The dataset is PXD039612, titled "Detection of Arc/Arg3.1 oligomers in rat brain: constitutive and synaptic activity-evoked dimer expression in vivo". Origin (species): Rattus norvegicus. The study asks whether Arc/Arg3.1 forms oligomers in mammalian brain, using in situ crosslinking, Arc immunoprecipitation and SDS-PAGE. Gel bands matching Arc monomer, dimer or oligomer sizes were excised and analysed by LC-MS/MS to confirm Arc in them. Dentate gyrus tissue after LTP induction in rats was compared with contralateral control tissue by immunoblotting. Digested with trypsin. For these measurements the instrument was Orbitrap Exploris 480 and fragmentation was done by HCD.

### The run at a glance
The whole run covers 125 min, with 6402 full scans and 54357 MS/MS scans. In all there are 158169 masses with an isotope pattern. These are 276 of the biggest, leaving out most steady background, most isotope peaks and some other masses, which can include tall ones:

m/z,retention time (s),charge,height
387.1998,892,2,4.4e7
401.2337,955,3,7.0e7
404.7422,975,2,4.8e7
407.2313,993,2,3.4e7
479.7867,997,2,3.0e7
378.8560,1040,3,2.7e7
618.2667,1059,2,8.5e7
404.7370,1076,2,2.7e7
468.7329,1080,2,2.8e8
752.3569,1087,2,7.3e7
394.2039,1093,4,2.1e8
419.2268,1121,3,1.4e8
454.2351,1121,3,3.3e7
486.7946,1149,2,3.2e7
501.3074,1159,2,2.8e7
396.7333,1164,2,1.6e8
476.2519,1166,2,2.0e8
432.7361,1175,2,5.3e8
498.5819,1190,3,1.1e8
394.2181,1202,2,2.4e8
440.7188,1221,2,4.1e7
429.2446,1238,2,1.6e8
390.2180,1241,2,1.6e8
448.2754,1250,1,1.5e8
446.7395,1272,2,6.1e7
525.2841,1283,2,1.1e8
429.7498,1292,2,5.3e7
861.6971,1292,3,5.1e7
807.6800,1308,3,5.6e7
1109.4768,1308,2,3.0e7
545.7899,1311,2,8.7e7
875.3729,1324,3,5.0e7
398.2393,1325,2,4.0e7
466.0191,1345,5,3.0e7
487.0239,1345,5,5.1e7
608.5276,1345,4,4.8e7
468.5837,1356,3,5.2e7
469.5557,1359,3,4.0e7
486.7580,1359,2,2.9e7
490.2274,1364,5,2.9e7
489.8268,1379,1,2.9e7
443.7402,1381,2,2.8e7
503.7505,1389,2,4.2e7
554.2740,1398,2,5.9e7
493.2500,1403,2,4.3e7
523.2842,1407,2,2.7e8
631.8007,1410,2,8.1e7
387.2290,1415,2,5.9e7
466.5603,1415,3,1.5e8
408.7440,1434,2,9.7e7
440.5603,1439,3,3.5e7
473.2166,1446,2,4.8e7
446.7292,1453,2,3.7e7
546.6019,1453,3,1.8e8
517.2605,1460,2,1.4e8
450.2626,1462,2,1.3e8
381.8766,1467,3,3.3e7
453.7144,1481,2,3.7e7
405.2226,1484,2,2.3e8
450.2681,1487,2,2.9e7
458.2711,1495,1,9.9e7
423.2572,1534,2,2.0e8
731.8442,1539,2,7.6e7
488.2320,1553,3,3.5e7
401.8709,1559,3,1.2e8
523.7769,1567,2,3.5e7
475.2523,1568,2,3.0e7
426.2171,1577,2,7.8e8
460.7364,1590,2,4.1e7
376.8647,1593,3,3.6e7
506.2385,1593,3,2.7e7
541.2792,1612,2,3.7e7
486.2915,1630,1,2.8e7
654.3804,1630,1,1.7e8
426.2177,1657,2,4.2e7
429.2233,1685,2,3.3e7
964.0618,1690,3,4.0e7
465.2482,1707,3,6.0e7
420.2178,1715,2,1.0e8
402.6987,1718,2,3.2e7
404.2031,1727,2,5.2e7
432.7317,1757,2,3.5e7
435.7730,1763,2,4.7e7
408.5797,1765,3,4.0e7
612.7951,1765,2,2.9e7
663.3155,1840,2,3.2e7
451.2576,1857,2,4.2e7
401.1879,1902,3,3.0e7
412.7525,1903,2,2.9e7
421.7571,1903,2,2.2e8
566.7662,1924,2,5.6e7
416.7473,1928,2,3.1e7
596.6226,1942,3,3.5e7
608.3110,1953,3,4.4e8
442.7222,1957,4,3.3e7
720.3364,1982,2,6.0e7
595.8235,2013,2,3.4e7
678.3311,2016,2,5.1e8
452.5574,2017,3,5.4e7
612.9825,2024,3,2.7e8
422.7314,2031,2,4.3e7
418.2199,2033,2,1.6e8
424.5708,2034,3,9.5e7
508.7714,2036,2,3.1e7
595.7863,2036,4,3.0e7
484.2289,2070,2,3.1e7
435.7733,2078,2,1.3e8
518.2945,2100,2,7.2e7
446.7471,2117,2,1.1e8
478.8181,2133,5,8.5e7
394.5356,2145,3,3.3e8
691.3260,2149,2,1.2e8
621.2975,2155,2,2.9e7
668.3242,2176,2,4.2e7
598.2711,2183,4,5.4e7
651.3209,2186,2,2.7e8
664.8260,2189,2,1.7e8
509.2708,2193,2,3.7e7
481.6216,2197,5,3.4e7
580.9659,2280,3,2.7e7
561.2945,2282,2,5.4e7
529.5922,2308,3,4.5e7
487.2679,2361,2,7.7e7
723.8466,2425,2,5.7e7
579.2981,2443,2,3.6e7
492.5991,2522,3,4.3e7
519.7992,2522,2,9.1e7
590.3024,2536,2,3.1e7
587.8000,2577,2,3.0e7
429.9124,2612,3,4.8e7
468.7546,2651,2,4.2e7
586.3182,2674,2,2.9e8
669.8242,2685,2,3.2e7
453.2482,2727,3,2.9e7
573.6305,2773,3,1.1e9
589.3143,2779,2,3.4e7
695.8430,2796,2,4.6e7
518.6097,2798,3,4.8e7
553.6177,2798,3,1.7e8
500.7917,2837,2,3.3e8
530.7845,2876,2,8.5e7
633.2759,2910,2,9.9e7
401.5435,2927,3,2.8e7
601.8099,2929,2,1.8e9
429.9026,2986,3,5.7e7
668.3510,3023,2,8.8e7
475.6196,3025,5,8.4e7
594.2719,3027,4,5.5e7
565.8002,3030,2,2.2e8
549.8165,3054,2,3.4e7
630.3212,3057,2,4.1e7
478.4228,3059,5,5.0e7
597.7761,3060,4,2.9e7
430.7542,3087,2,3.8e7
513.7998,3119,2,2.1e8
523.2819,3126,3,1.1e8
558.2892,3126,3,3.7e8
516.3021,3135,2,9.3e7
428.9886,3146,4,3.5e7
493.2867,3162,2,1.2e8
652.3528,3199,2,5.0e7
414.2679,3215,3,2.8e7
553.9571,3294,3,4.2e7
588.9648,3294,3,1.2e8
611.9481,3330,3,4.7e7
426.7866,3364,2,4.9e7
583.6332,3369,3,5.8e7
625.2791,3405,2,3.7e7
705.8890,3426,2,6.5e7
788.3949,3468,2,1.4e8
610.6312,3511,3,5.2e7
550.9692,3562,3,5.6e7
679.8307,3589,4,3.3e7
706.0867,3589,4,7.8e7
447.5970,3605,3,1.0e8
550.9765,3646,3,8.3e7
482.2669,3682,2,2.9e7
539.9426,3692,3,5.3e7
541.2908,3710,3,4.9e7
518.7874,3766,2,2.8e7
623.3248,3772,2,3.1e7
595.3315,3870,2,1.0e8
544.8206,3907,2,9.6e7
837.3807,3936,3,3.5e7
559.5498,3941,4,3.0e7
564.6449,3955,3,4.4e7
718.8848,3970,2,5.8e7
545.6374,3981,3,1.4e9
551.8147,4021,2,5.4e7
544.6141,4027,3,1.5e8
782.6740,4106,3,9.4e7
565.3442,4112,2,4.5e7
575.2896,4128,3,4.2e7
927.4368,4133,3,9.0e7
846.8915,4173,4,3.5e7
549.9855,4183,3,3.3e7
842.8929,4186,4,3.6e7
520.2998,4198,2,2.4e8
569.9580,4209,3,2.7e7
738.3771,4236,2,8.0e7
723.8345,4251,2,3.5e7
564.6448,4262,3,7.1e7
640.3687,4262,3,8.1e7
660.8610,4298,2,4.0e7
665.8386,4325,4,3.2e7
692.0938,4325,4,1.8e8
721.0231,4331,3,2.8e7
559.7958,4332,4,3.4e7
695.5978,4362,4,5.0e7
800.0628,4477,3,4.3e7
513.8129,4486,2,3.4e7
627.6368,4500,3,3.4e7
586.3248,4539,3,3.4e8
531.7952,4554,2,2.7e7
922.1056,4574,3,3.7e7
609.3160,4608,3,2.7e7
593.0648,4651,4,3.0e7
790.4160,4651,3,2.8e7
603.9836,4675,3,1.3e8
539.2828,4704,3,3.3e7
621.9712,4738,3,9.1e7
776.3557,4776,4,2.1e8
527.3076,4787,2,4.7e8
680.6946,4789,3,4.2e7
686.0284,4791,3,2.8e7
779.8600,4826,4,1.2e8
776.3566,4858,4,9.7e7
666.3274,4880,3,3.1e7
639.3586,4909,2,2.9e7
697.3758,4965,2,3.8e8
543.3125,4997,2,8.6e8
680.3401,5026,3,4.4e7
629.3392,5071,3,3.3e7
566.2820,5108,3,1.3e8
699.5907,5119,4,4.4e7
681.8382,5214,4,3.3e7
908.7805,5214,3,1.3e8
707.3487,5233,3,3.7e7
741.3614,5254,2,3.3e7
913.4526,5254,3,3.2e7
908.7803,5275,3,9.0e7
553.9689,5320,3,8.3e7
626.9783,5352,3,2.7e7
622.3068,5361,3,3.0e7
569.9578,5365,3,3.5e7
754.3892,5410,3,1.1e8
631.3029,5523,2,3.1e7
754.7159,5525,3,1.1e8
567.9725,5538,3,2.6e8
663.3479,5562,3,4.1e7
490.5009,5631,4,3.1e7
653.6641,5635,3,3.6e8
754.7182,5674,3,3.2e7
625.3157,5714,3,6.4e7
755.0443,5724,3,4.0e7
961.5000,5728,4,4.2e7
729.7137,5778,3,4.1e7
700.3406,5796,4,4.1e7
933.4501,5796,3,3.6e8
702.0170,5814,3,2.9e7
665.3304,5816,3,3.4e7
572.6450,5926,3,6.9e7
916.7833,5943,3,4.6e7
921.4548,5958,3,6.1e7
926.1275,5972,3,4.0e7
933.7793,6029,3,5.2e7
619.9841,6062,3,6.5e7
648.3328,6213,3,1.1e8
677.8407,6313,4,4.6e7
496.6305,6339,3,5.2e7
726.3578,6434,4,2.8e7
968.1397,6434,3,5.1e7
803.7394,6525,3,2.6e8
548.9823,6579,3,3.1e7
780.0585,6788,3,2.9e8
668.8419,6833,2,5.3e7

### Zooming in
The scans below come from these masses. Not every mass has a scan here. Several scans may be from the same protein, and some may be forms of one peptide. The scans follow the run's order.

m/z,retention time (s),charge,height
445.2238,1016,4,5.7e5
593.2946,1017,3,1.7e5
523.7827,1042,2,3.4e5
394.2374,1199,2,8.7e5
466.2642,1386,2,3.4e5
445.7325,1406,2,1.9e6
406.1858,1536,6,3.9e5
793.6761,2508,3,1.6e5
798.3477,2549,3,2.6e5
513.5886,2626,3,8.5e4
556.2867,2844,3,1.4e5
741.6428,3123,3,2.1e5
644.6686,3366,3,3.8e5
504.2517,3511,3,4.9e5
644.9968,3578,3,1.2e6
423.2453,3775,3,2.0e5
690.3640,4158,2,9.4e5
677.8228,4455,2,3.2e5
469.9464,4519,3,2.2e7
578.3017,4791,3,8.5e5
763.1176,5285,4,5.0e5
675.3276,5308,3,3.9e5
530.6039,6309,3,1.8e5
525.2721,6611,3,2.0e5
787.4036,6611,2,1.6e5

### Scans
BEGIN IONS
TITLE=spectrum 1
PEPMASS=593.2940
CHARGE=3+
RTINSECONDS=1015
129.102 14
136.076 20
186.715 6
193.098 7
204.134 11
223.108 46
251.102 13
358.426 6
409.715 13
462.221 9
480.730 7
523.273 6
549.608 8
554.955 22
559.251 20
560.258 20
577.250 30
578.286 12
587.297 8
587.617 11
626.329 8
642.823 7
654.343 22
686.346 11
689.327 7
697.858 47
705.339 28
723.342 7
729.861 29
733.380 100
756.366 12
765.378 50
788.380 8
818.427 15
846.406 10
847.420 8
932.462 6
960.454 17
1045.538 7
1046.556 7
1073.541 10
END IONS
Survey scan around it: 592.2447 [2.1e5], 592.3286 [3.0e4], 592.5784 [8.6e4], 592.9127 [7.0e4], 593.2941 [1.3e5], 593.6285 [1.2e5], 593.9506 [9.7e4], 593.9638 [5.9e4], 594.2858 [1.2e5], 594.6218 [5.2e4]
Hits:
1. DKRPEGYNLKDEEGK: 0.99
Peaks accounted for: y(5) 577.250; y(6) 705.339; y(14)+++ 554.955; Y immonium 136.076; b(8) 960.454; y(7) 818.427; y(1)-H2O 129.102; y(7)++ 409.715; y(2) 204.134; p-NH3+++ 587.617; b(7) 846.406; b(9) 1073.541; y(4) 462.221; b(5) 626.329; p-H2O+++ 587.297; a(9) 1045.538; b(8)++ 480.730; b(12)++ 723.342; y(8) 932.462

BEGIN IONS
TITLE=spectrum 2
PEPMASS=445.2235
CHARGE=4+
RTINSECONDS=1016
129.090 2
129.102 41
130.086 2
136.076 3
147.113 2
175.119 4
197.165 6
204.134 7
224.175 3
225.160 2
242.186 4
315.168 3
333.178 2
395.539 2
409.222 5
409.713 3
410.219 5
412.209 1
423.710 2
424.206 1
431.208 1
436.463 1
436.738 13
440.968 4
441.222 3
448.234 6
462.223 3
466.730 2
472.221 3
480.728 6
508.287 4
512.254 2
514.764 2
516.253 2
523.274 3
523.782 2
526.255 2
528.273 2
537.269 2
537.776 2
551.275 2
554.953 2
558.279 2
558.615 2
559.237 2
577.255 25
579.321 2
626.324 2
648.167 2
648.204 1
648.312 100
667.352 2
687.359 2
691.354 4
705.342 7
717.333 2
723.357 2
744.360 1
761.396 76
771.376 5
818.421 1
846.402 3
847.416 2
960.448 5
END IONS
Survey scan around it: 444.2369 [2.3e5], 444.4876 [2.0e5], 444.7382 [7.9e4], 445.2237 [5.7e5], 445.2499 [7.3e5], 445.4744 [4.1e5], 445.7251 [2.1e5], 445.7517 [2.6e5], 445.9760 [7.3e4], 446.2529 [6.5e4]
Same neutral mass as scan 1, at another charge and at about the same time. Recurring here: scan 1's b(12)++, y(2), y(4), y(5), y(6), y(7), y(7)++ and y(14)+++.
Hits:
1. DKRPEGYNLKDEEGK: 0.99
Peaks accounted for: y(1)-H2O 129.102; y(5) 577.255; y(6) 705.342; y(2) 204.134; b(8)++ 480.728; b(8) 960.448; p-NH3++++ 440.968; y(7)++ 409.713; y(3)-H2O 315.168; p-NH3++++ isotope 441.222; Y immonium 136.076; y(4) 462.223; b(7) 846.402; b(8)-NH3++ 472.221; b(7)++ 423.710; y(1)-NH3 130.086; b(5) 626.324; y(13)+++ 512.254; y(5)-H2O 559.237; y(14)+++ 554.953; y(1) 147.113; y(8)++ 466.730; b(9)-H2O++ 528.273; b(9)++ 537.269; y(3) 333.178; b(12)++ 723.357; y(7) 818.421

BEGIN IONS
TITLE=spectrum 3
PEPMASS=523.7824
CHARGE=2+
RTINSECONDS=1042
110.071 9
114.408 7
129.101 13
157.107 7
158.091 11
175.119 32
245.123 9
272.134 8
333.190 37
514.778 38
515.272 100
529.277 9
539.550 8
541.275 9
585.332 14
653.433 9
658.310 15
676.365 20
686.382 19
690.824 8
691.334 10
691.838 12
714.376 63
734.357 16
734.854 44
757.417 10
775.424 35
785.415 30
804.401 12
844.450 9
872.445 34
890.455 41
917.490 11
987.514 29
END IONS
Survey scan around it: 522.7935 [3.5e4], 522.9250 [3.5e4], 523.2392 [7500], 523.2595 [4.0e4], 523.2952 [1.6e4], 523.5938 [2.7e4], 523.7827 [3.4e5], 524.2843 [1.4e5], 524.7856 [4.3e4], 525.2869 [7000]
Hits:
1. RDVTLEASR: 0.99
Peaks accounted for: p-NH3++ 515.272; b(6) 714.376; y(8) 890.455; p-H2O++ 514.778; y(3) 333.190; y(7) 775.424; b(8) 872.445; y(1) 175.119; b(7) 785.415; y(6) 676.365; a(6) 686.382; b(5) 585.332; y(1)-NH3 158.091; y(7)-H2O 757.417; a(8) 844.450; y(2)-NH3 245.123; b(2) 272.134; y(1)-H2O 157.107

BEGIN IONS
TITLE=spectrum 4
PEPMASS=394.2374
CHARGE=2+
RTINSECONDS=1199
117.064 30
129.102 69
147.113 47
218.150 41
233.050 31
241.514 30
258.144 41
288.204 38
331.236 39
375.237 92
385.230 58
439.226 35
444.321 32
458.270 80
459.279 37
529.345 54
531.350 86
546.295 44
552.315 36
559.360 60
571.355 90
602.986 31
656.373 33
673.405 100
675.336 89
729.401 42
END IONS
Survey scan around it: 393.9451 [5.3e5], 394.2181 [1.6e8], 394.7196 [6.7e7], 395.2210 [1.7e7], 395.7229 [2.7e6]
Hits: not identified

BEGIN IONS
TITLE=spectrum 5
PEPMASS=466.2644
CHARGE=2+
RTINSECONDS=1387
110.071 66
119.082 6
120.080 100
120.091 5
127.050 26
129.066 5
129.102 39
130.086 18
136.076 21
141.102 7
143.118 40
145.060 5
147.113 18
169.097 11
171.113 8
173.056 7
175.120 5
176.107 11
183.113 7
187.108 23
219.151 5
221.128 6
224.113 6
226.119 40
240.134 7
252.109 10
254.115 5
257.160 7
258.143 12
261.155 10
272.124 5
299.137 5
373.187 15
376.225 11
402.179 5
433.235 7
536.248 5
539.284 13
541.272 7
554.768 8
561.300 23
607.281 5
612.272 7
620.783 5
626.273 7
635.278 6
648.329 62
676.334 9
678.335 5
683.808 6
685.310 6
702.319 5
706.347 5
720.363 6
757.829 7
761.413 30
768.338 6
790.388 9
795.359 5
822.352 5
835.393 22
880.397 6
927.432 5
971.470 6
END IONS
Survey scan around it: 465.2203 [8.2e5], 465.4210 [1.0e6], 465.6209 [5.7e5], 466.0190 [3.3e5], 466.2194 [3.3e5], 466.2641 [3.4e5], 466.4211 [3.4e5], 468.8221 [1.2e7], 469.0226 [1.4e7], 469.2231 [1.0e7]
Hits:
1. GILSGATANK: 0.99
Peaks accounted for: y(7) 648.329; a(2) 143.118; y(1)-H2O 129.102; y(8) 761.413; y(6) 561.300; y(1)-NH3 130.086; y(1) 147.113; internal LSG 258.143; y(2) 261.155; b(2) 171.113; y(4) 433.235; internal LSG-H2O 240.134

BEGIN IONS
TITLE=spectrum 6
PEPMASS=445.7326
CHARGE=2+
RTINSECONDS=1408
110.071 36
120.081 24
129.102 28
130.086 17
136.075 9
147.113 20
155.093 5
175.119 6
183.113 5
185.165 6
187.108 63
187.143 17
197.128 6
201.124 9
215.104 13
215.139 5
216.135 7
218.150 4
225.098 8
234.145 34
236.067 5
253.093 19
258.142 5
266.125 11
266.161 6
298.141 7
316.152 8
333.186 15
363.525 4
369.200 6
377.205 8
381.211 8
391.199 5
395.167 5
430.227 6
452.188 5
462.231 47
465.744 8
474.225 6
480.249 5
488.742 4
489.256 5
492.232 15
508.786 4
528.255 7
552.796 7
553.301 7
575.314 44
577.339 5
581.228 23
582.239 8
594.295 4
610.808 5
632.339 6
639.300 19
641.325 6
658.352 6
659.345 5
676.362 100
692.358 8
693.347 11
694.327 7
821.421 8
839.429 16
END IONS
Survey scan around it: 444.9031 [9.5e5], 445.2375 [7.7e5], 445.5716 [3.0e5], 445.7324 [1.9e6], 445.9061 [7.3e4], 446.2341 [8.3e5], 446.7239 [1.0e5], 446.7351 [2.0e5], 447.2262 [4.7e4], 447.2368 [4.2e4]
Compared with scan 3, this peptide measures about 156.10 Da lighter. Shared peaks include scan 3's y(1), y(3) and y(6).
Hits:
1. DVTLEASR: 0.98
Peaks accounted for: y(6) 676.362; a(2) 187.108; y(4) 462.231; y(5) 575.314; y(3) 333.186; b(2) 215.104; b(3) 316.152; b(3)-H2O 298.141; y(1) 175.119; y(6)-H2O 658.352

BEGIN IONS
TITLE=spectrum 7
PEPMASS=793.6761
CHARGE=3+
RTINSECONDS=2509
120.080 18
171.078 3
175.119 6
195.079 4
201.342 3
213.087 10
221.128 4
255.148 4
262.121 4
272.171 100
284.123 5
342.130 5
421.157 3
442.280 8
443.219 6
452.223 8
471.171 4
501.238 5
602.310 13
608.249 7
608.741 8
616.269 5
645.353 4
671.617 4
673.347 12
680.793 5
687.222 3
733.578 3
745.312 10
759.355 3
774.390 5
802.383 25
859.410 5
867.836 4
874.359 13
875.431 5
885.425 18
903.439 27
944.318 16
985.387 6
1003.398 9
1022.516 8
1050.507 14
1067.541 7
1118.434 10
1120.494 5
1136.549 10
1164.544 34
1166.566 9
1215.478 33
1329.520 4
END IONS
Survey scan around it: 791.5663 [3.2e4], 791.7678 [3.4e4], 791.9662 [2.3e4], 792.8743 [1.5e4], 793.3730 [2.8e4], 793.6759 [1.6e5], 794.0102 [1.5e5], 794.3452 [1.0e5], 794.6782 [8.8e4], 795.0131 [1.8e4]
Hits:
1. RVSVC(+57.02)AETFNPDEEEDNDPR: 0.99
Peaks accounted for: y(2) 272.171; b(10) 1164.544; y(10) 1215.478; b(8) 903.439; b(7) 802.383; b(8)-H2O 885.425; b(2)-NH3++ 120.080; b(9) 1050.507; y(7) 874.359; b(5) 602.310; b(6) 673.347; a(10) 1136.549; y(6) 745.312; internal PD 213.087; y(9) 1118.434; y(8) 1003.398; b(8)++ 452.223; a(9) 1022.516; b(4) 442.280; y(10)++ 608.249; y(8)-H2O 985.387; y(1) 175.119; b(8)-H2O++ 443.219; internal PDE 342.130; y(4) 501.238; a(7) 774.390; y(5) 616.269; y(11) 1329.520; a(6) 645.353; internal PDEE 471.171; y(2)-NH3 255.148; internal FN 262.121

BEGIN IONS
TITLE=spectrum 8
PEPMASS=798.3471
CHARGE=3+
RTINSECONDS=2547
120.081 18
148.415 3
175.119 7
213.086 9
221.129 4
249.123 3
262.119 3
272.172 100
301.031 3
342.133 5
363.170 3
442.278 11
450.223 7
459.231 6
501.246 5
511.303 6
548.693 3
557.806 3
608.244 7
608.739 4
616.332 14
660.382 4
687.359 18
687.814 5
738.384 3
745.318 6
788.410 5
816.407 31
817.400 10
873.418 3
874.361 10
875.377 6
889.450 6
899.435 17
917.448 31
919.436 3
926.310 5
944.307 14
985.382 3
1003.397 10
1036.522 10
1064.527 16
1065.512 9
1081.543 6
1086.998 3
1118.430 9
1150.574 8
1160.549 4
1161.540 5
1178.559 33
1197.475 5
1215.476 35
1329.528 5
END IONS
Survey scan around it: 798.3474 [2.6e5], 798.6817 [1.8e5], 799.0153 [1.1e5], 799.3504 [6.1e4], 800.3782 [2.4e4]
Against scan 7, this peptide measures about 14.01 Da heavier. Recurring here: that scan's y(4), y(6), y(7), y(8), y(9), y(10), y(10)++ and y(11). Shifted by that mass, divided by the ion's charge: that scan's b(5) to 616.332, b(6) to 687.359, b(7) to 816.407, b(8) to 917.448, b(8)++ to 459.231.
Hits:
1. RVSVC(+71.04)AETFNPDEEEDNDPR: 0.90
Peaks accounted for: y(2) 272.172; y(10) 1215.476; b(10) 1178.559; b(8) 917.448; b(7) 816.407; b(2)-NH3++ 120.081; b(6) 687.359; b(8)-H2O 899.435; b(9) 1064.527; b(5) 616.332; b(4) 442.278; y(8) 1003.397; a(9) 1036.522; y(7) 874.361; y(9) 1118.430; internal PD 213.086; a(10) 1150.574; y(10)++ 608.244; b(8)-H2O++ 450.223; y(1) 175.119; y(6) 745.318; b(8)++ 459.231; b(10)-NH3 1161.540; y(11) 1329.528; a(7) 788.410; y(10)-H2O 1197.475; internal PDE 342.133; y(4) 501.246; internal TF-CO 221.129; b(10)-H2O 1160.549; internal FN 262.119; internal TFN 363.170; y(8)-H2O 985.382; internal TF 249.123

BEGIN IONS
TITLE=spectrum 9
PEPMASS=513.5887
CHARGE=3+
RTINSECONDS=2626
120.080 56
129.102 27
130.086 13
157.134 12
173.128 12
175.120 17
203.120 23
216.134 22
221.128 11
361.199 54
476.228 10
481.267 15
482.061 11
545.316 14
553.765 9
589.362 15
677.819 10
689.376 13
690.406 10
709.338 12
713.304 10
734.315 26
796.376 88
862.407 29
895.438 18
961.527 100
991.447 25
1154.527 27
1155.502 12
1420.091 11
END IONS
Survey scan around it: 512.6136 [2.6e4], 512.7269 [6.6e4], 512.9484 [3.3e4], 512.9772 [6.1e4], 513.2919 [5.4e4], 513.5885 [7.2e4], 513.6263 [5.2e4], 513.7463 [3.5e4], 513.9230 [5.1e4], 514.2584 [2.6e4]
Hits:
1. LASIYEKEEDWR: 0.99
Peaks accounted for: y(2) 361.199; y(6) 862.407; y(8) 1154.527; y(5) 734.315; y(7) 991.447; y(1) 175.120; a(2) 157.134; y(3) 476.228; y(10)++ 677.819

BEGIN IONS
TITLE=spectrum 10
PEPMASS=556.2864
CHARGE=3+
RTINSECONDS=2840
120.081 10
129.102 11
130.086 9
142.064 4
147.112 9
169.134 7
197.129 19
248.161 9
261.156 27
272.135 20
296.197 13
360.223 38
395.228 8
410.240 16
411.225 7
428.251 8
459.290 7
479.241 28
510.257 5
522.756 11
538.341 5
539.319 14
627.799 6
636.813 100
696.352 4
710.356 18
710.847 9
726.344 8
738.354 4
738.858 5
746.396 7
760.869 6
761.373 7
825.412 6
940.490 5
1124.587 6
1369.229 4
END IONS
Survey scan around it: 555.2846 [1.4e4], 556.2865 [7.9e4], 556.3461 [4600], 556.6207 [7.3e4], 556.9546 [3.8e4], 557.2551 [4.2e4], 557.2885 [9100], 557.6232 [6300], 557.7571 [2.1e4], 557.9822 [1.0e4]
Hits:
1. RRDDISVDSLDFTK: 0.99
Peaks accounted for: b(11)++ 636.813; b(8)++ 479.241; b(4)++ 272.135; b(12)++ 710.356; b(9)++ 522.756; y(1)-H2O 129.102; F immonium 120.081; y(2) 248.161; y(1) 147.112; y(1)-NH3 130.086; y(3) 395.228; b(6)-NH3 726.344; b(13)++ isotope 761.373; y(10) 1124.587; b(13)++ 760.869; b(11)-H2O++ 627.799; y(4) 510.257

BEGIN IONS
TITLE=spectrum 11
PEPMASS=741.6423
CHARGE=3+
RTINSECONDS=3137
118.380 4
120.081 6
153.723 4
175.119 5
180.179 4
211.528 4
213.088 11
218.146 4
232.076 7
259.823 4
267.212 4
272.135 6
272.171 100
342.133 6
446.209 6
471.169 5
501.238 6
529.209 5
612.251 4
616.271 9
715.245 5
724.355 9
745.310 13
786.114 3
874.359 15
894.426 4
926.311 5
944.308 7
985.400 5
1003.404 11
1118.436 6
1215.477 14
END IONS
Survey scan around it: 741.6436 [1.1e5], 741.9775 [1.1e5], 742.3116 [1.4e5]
Compared with scan 7, the neutral mass is about 156.10 Da lighter. Shared peaks include that scan's y(2), y(4), y(5), y(6), y(7), y(8), y(9) and y(10). Shifted by that mass: scan 7's b(5) to 446.209 (b(4) here).
Hits:
1. VSVC(+57.02)AETFNPDEEEDNDPR: 0.99
Peaks accounted for: y(2) 272.171; y(7) 874.359; y(10) 1215.477; y(6) 745.310; y(8) 1003.404; internal PD 213.088; y(5) 616.271; internal C(+57.02)A 232.076; internal PDE 342.133; y(4) 501.238; y(9) 1118.436; b(4) 446.209; F immonium 120.081; y(1) 175.119; internal PDEEED 715.245; y(8)-H2O 985.400; internal PDEE 471.169

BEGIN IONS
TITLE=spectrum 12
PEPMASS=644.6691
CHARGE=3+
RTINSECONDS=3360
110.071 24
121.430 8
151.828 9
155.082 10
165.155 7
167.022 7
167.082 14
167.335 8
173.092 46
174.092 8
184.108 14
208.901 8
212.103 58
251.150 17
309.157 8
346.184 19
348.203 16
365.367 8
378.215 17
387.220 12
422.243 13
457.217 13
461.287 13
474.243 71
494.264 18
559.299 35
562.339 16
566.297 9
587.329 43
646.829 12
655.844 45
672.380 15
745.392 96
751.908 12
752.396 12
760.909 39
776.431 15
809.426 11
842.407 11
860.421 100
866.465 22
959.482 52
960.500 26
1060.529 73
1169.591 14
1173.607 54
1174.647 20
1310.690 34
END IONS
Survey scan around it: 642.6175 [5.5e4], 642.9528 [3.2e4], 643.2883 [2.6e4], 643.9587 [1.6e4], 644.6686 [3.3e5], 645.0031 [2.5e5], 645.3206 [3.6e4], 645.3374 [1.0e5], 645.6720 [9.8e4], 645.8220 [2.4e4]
Hits:
1. EAPNPIHLTVDTGLQNGR: 0.99
Peaks accounted for: y(8) 860.421; y(7) 745.392; y(10) 1060.529; y(4) 474.243; internal PN 212.103; y(11) 1173.607; y(9) 959.482; a(2) 173.092; y(12)++ 655.844; y(5) 587.329; y(14)++ 760.909; internal PNPIH 559.299; y(12) 1310.690; H immonium 110.071; y(16)++ 866.465; y(3) 346.184; internal IH 251.150; internal PIHLT 562.339; internal PIH 348.203; internal PNPIHL 672.380; internal PN-CO 184.108; b(11)-H2O 1169.591; internal PIHL 461.287; y(4)-NH3 457.217; internal PNPI 422.243; y(12)-H2O++ 646.829; y(14)-H2O++ 751.908; y(14)-NH3++ 752.396; y(8)-H2O 842.407; y(15)-NH3++ 809.426; internal PNP 309.157

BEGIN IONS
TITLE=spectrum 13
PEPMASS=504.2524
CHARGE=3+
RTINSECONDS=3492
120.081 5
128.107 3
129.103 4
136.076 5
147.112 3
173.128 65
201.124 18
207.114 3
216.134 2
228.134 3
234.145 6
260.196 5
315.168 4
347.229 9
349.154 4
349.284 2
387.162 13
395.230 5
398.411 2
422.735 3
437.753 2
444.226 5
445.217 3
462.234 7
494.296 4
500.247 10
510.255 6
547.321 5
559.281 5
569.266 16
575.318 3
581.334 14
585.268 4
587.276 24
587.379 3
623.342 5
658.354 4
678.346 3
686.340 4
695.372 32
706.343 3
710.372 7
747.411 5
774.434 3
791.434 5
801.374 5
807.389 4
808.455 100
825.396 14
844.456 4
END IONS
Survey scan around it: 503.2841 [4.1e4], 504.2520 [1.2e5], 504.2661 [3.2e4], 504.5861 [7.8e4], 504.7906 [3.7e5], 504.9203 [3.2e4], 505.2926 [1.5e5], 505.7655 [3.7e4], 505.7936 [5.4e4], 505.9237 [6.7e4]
Compared with scan 10, the neutral mass is about 156.10 Da lighter. Shared peaks include that scan's y(1), y(3) and y(4).
Hits:
1. RDDISVDSLDFTK: 0.99
Peaks accounted for: b(5) 587.276; b(5)-H2O 569.266; y(7) 825.396; b(3) 387.162; b(4) 500.247; y(6) 710.372; y(4) 510.255; a(5) 559.281; y(3) 395.230; F immonium 120.081; b(7) 801.374; y(5) 623.342; b(6) 686.340; a(6) 658.354; y(7)-H2O 807.389; y(1)-H2O 129.103; y(1) 147.112

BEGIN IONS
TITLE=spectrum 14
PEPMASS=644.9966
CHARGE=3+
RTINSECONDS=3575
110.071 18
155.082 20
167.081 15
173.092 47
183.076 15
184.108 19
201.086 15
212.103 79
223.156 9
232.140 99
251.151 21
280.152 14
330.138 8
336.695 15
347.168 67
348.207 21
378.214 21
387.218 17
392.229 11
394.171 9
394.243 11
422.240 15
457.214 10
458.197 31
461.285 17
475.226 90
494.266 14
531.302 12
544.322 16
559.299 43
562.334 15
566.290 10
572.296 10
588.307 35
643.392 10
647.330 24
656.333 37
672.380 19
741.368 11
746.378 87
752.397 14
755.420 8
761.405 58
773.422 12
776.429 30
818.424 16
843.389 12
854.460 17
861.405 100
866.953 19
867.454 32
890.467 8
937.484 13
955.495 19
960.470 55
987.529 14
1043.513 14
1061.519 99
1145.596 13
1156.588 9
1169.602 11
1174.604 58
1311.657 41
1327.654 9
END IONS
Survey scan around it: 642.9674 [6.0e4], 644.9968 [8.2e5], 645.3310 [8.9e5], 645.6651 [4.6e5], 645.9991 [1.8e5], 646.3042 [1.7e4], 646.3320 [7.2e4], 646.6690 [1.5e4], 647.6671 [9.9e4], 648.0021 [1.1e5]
Compared with scan 12, the neutral mass is about 0.98 Da heavier. Moved by the same mass: scan 12's y(3) to 347.168, y(4) to 475.226, y(5) to 588.307, y(7) to 746.378, y(8) to 861.405.
Hits:
1. EAPNPIHLTVDTGLQN(+0.98)GR: 0.99
Peaks accounted for: y(8) 861.405; y(10) 1061.519; y(2) 232.140; y(4) 475.226; y(7) 746.378; internal PN 212.103; y(3) 347.168; y(14)++ 761.405; y(11) 1174.604; y(9) 960.470; a(2) 173.092; internal PNPIH 559.299; y(12) 1311.657; y(12)++ 656.333; y(5) 588.307; y(16)++ isotope 867.454; y(4)-NH3 458.197; y(12)-H2O++ 647.330; internal IH 251.151; y(16)++ 866.953; b(9)-H2O 955.495; internal PNPIHL 672.380; internal PN-CO 184.108; H immonium 110.071; internal PIHL 461.285; b(8)-H2O 854.460; y(15)++ 818.424; b(2)-H2O 183.076; internal PIHLT 562.334; b(2) 201.086; internal PNPI 422.240; y(14)-H2O++ 752.397; y(10)-H2O 1043.513; y(8)-H2O 843.389; b(11)-H2O 1169.602; b(7)-H2O 741.368; y(4)-H2O 457.214; b(13)-H2O 1327.654; b(4)-H2O 394.171; internal IH-CO 223.156; y(11)-H2O 1156.588; y(3)-NH3 330.138

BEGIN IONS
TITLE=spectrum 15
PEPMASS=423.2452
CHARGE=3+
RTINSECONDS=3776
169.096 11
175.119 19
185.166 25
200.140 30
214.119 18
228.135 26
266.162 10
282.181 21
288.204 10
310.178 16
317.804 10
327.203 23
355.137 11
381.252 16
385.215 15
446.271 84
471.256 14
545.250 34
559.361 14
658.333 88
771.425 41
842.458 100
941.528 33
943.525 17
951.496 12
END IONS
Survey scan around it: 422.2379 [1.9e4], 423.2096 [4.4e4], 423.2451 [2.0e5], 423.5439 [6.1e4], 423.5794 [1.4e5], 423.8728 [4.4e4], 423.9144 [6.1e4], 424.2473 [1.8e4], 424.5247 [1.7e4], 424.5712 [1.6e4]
Hits:
1. VNLVAILC(+57.02)THK: 0.99
Peaks accounted for: y(7) 842.458; y(5) 658.333; y(6) 771.425; y(4) 545.250; y(8) 941.528; internal NL-CO 200.140; internal NL 228.135; b(3) 327.203; b(2) 214.119; b(3)-NH3 310.178; y(3) 385.215; y(2)-H2O 266.162

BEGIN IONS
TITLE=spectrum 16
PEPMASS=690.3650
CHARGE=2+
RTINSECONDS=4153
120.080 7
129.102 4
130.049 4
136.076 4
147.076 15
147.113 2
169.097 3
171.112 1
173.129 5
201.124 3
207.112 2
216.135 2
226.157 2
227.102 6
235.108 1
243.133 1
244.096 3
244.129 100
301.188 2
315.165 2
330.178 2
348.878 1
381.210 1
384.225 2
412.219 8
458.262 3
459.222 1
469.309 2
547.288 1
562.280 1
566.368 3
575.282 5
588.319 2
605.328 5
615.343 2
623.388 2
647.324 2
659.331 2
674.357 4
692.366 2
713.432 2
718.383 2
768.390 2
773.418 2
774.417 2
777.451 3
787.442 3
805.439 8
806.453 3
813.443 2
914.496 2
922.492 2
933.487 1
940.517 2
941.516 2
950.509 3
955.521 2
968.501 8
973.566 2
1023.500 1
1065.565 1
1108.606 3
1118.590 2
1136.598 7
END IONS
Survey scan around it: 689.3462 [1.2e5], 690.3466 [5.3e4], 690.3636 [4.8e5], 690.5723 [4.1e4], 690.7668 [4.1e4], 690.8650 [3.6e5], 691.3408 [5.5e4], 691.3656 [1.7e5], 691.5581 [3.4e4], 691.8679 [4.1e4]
Hits: not identified

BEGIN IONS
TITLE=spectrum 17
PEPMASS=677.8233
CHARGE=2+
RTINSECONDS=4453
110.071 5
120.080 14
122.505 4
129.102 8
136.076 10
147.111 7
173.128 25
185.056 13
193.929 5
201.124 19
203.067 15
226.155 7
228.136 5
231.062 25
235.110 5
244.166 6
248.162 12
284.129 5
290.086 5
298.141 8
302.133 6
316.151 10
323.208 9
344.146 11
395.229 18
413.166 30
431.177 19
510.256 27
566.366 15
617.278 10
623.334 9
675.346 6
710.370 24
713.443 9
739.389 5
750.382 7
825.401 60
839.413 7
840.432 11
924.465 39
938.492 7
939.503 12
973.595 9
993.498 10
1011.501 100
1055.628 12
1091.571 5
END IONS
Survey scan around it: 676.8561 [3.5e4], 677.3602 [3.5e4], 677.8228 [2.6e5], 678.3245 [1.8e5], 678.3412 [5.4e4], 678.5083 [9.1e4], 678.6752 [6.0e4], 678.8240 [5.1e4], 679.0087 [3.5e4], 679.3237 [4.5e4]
Against scan 13, the neutral mass is about 156.10 Da lighter. The peaks in common include scan 13's y(1), y(3), y(4), y(5), y(6) and y(7). Moved by the same mass: that scan's b(3) to 231.062 (b(2) here), b(4) to 344.146 (b(3) here), b(5) to 431.177 (b(4) here).
Hits:
1. DDISVDSLDFTK: 0.99
Peaks accounted for: y(9) 1011.501; y(7) 825.401; y(8) 924.465; b(4)-H2O 413.166; y(4) 510.256; b(2) 231.062; internal IS-CO 173.128; y(6) 710.370; internal IS 201.124; b(4) 431.177; y(3) 395.229; a(2) 203.067; F immonium 120.080; y(2) 248.162; b(3) 344.146; y(9)-H2O 993.498; a(3) 316.151; y(5) 623.334; y(1)-H2O 129.102; y(1) 147.111; internal SVD 302.133

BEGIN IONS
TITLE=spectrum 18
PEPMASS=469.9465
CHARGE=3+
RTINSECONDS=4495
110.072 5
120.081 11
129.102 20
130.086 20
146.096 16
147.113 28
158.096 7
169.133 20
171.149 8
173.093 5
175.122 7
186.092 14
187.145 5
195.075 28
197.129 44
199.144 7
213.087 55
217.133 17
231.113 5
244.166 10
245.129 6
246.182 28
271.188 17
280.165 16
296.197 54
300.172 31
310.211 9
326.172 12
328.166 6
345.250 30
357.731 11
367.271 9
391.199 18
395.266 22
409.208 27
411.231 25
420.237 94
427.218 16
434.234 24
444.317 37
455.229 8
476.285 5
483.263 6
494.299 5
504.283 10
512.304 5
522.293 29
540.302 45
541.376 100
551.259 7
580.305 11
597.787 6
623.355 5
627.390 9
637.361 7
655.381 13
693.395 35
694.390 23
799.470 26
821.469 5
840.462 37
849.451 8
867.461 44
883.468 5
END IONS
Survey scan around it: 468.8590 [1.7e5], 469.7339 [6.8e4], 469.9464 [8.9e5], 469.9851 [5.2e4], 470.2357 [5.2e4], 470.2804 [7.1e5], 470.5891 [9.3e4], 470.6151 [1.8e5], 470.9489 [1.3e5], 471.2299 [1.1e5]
Hits: unassigned

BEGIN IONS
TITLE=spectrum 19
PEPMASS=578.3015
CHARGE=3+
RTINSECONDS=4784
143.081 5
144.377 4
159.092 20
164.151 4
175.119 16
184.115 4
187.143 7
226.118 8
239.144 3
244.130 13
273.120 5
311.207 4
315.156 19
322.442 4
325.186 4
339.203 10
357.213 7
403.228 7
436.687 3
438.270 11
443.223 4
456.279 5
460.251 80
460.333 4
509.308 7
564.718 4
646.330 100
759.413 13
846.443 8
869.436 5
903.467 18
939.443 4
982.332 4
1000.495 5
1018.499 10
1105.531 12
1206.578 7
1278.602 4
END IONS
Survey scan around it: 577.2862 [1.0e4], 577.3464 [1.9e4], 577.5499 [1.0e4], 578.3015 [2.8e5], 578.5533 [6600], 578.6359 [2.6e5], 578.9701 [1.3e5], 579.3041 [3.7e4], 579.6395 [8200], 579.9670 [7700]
Hits:
1. AATIVATSDGSLWGLDR: 0.99
Peaks accounted for: y(5) 646.330; y(4) 460.251; W immonium 159.092; y(5)-NH3++ 315.156; y(8) 903.467; y(1) 175.119; y(6) 759.413; b(3) 244.130; y(10) 1105.531; b(5)-H2O 438.270; y(9) 1018.499; b(4)-H2O 339.203; b(3)-H2O 226.118; y(7) 846.443; y(3) 403.228; b(6)-H2O 509.308; b(4) 357.213; y(11) 1206.578; y(2)-NH3 273.120; b(2) 143.081; y(9)-H2O 1000.495; b(10)-H2O 869.436; b(5) 456.279; y(4)-NH3 443.223

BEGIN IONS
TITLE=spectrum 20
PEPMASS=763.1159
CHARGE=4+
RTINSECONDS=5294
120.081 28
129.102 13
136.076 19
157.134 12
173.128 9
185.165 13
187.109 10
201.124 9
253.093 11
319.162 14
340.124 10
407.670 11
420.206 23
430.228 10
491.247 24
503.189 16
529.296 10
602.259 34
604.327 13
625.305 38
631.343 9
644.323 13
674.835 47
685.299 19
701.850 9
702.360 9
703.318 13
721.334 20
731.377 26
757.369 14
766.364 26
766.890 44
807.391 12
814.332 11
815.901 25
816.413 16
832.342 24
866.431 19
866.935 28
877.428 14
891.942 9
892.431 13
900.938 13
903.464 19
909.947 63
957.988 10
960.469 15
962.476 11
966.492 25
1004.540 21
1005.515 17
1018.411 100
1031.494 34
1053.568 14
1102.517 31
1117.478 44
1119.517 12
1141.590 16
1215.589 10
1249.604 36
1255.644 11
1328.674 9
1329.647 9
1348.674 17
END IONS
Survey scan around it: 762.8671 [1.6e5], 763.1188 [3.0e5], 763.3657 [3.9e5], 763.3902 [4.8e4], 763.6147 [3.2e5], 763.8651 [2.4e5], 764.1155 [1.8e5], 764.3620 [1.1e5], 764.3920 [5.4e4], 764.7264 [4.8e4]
Hits:
1. DHSYVTEADVISTVEFNHTGELLATGDK at M+1: 0.99
Peaks accounted for: b(9) 1018.411; y(17)++ 909.947; b(10) 1117.478; b(5) 602.259; y(16)++ isotope 866.935; F immonium 120.081; y(14)++ 766.364; y(15)++ 815.901; y(18)++ 966.492; y(5) 491.247; b(7) 832.342; y(4) 420.206; y(10) 1004.540; Y immonium 136.076; y(16)++ 866.431; y(9) 903.464; b(6)-H2O 685.299; y(23)+++ 816.413; y(11) 1141.590; b(4) 503.189; y(3) 319.162; y(14)-H2O++ 757.369; y(1)-H2O 129.102; b(6) 703.318; y(17)-H2O++ 900.938; y(6) 604.327; y(15)-NH3++ 807.391; b(2) 253.093; b(7)-H2O 814.332; b(7)-H2O++ 407.670; y(12) 1255.644; y(23)-NH3++ 1215.589; y(18)-NH3++ 957.988; b(3) 340.124; internal VT 201.124; internal VT-CO 173.128; y(13)++ 701.850

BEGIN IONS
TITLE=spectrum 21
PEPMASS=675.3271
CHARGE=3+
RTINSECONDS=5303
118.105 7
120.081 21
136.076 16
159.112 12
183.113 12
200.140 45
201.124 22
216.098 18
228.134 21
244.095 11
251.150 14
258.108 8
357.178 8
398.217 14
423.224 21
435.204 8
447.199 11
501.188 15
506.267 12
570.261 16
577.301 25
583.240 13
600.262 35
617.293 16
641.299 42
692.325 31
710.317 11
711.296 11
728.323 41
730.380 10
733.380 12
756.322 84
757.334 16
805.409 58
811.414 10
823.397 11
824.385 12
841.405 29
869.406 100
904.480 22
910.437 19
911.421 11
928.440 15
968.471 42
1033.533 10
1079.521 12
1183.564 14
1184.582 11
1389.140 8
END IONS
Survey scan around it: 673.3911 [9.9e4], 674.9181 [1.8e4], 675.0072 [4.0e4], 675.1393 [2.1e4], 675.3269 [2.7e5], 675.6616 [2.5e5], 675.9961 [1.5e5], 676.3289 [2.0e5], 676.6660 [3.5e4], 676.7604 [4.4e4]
Hits:
1. NLDQEQLSQVLDAM(+15.99)FEK: 0.99
Peaks accounted for: y(7) 869.406; y(6) 756.322; y(7)-CH4SO 805.409; a(2) 200.140; y(5) 641.299; y(8) 968.471; b(6) 728.323; b(5) 600.262; y(6)-CH4SO 692.325; b(7) 841.405; y(5)-CH4SO 577.301; y(8)-CH4SO 904.480; internal LS 201.124; F immonium 120.081; b(2) 228.134; y(3) 423.224; internal SQ 216.098; y(4) 570.261; b(8) 928.440; y(10) 1183.564; b(5)-NH3 583.240; b(7)-NH3 824.385; internal LS-H2O 183.113; internal DQ 244.095; b(6)-H2O 710.317; b(7)-H2O 823.397; b(6)-NH3 711.296; internal QE 258.108; internal LDQ 357.178; y(7)++ 435.204

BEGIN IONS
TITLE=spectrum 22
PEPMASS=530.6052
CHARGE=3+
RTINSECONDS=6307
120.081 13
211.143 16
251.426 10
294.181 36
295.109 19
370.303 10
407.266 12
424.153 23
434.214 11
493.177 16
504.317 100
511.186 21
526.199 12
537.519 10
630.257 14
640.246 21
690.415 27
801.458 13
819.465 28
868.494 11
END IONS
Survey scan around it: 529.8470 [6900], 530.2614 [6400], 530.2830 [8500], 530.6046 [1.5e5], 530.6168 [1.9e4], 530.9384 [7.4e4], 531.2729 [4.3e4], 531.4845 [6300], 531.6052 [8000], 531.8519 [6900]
Hits:
1. M(+15.99)FESFIESVPLFK: 0.90
Peaks accounted for: y(4) 504.317; y(2) 294.181; y(7) 819.465; y(6) 690.415; b(3) 424.153; b(5)-H2O 640.246; b(4) 511.186; b(2) 295.109; internal PL 211.143; b(4)-H2O 493.177; y(7)-H2O 801.458; F immonium 120.081; y(3) 407.266

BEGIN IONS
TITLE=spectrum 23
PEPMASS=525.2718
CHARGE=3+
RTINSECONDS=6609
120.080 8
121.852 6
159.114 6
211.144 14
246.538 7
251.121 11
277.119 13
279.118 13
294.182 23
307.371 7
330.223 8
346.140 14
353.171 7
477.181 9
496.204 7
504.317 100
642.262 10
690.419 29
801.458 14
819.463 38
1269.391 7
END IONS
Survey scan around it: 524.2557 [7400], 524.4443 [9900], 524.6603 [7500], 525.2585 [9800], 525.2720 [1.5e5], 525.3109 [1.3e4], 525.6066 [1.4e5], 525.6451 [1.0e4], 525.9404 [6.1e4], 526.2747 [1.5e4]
Compared with scan 22, this peptide measures about 16.00 Da lighter. The peaks in common include scan 22's y(2), y(4), y(6) and y(7).
Hits:
1. MFESFIESVPLFK: 0.99
Peaks accounted for: y(4) 504.317; y(7) 819.463; y(6) 690.419; y(2) 294.182; y(7)-H2O 801.458; internal PL 211.144; b(2) 279.118; internal FE 277.119; a(2) 251.121; b(5) 642.262; b(4)-H2O 477.181; F immonium 120.080

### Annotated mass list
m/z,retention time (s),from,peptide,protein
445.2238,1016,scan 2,DKRPEGYNLKDEEGK,Ppp2r2c
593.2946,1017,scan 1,DKRPEGYNLKDEEGK,Ppp2r2c
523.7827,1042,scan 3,RDVTLEASR,Ppp2r2c (or a close relative)
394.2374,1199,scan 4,unlabelled,-
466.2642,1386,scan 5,GILSGATANK,Pnkd
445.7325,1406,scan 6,DVTLEASR,Ppp2r2c (or a close relative)
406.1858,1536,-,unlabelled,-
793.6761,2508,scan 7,RVSVC(+57.02)AETFNPDEEEDNDPR,Prkar2a
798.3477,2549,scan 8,RVSVC(+71.04)AETFNPDEEEDNDPR,Prkar2a
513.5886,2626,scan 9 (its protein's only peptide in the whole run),LASIYEKEEDWR,Cops4 (rests on one peptide)
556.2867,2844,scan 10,RRDDISVDSLDFTK,Ppp2r2c
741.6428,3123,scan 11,VSVC(+57.02)AETFNPDEEEDNDPR,Prkar2a
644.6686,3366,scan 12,EAPNPIHLTVDTGLQNGR,Eif3f
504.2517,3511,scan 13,RDDISVDSLDFTK,Ppp2r2c
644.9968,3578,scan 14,EAPNPIHLTVDTGLQN(+0.98)GR,Eif3f
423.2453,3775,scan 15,VNLVAILC(+57.02)THK,Pnkd
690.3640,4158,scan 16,unlabelled,-
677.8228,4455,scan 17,DDISVDSLDFTK,Ppp2r2c
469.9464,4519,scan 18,unlabelled,-
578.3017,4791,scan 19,AATIVATSDGSLWGLDR,Prkar2a
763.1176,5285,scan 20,DHSYVTEADVISTVEFNHTGELLATGDK at M+1,Ppp2r2c
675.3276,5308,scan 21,NLDQEQLSQVLDAM(+15.99)FEK,Prkar2a
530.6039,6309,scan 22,M(+15.99)FESFIESVPLFK,Prkar2a
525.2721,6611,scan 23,MFESFIESVPLFK,Prkar2a
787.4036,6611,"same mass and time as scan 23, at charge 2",MFESFIESVPLFK,Prkar2a

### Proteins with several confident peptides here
- Scans 1, 2, 3, 6, 10, 13, 17 and 20: 7 peptides of Serine/threonine-protein phosphatase 2A 55 kDa regulatory subunit B gamma isoform (Ppp2r2c, P97888). These scans cover residues 17-44, 124-138, 371-379 and 400-413 of its 447 residues. 2 of the peptides could also come from a close relative.
- Scans 5 and 15: 2 peptides of PNKD metallo-beta-lactamase domain containing (Pnkd, D3ZXB0). These scans cover residues 23-32 and 202-212 of its 424 residues.
- Scans 7, 8, 11, 19, 21, 22 and 23: 5 peptides of cAMP-dependent protein kinase type II-alpha regulatory subunit (Prkar2a, P12368). These scans cover residues 95-114, 139-155, 215-231 and 248-260 of its 401 residues.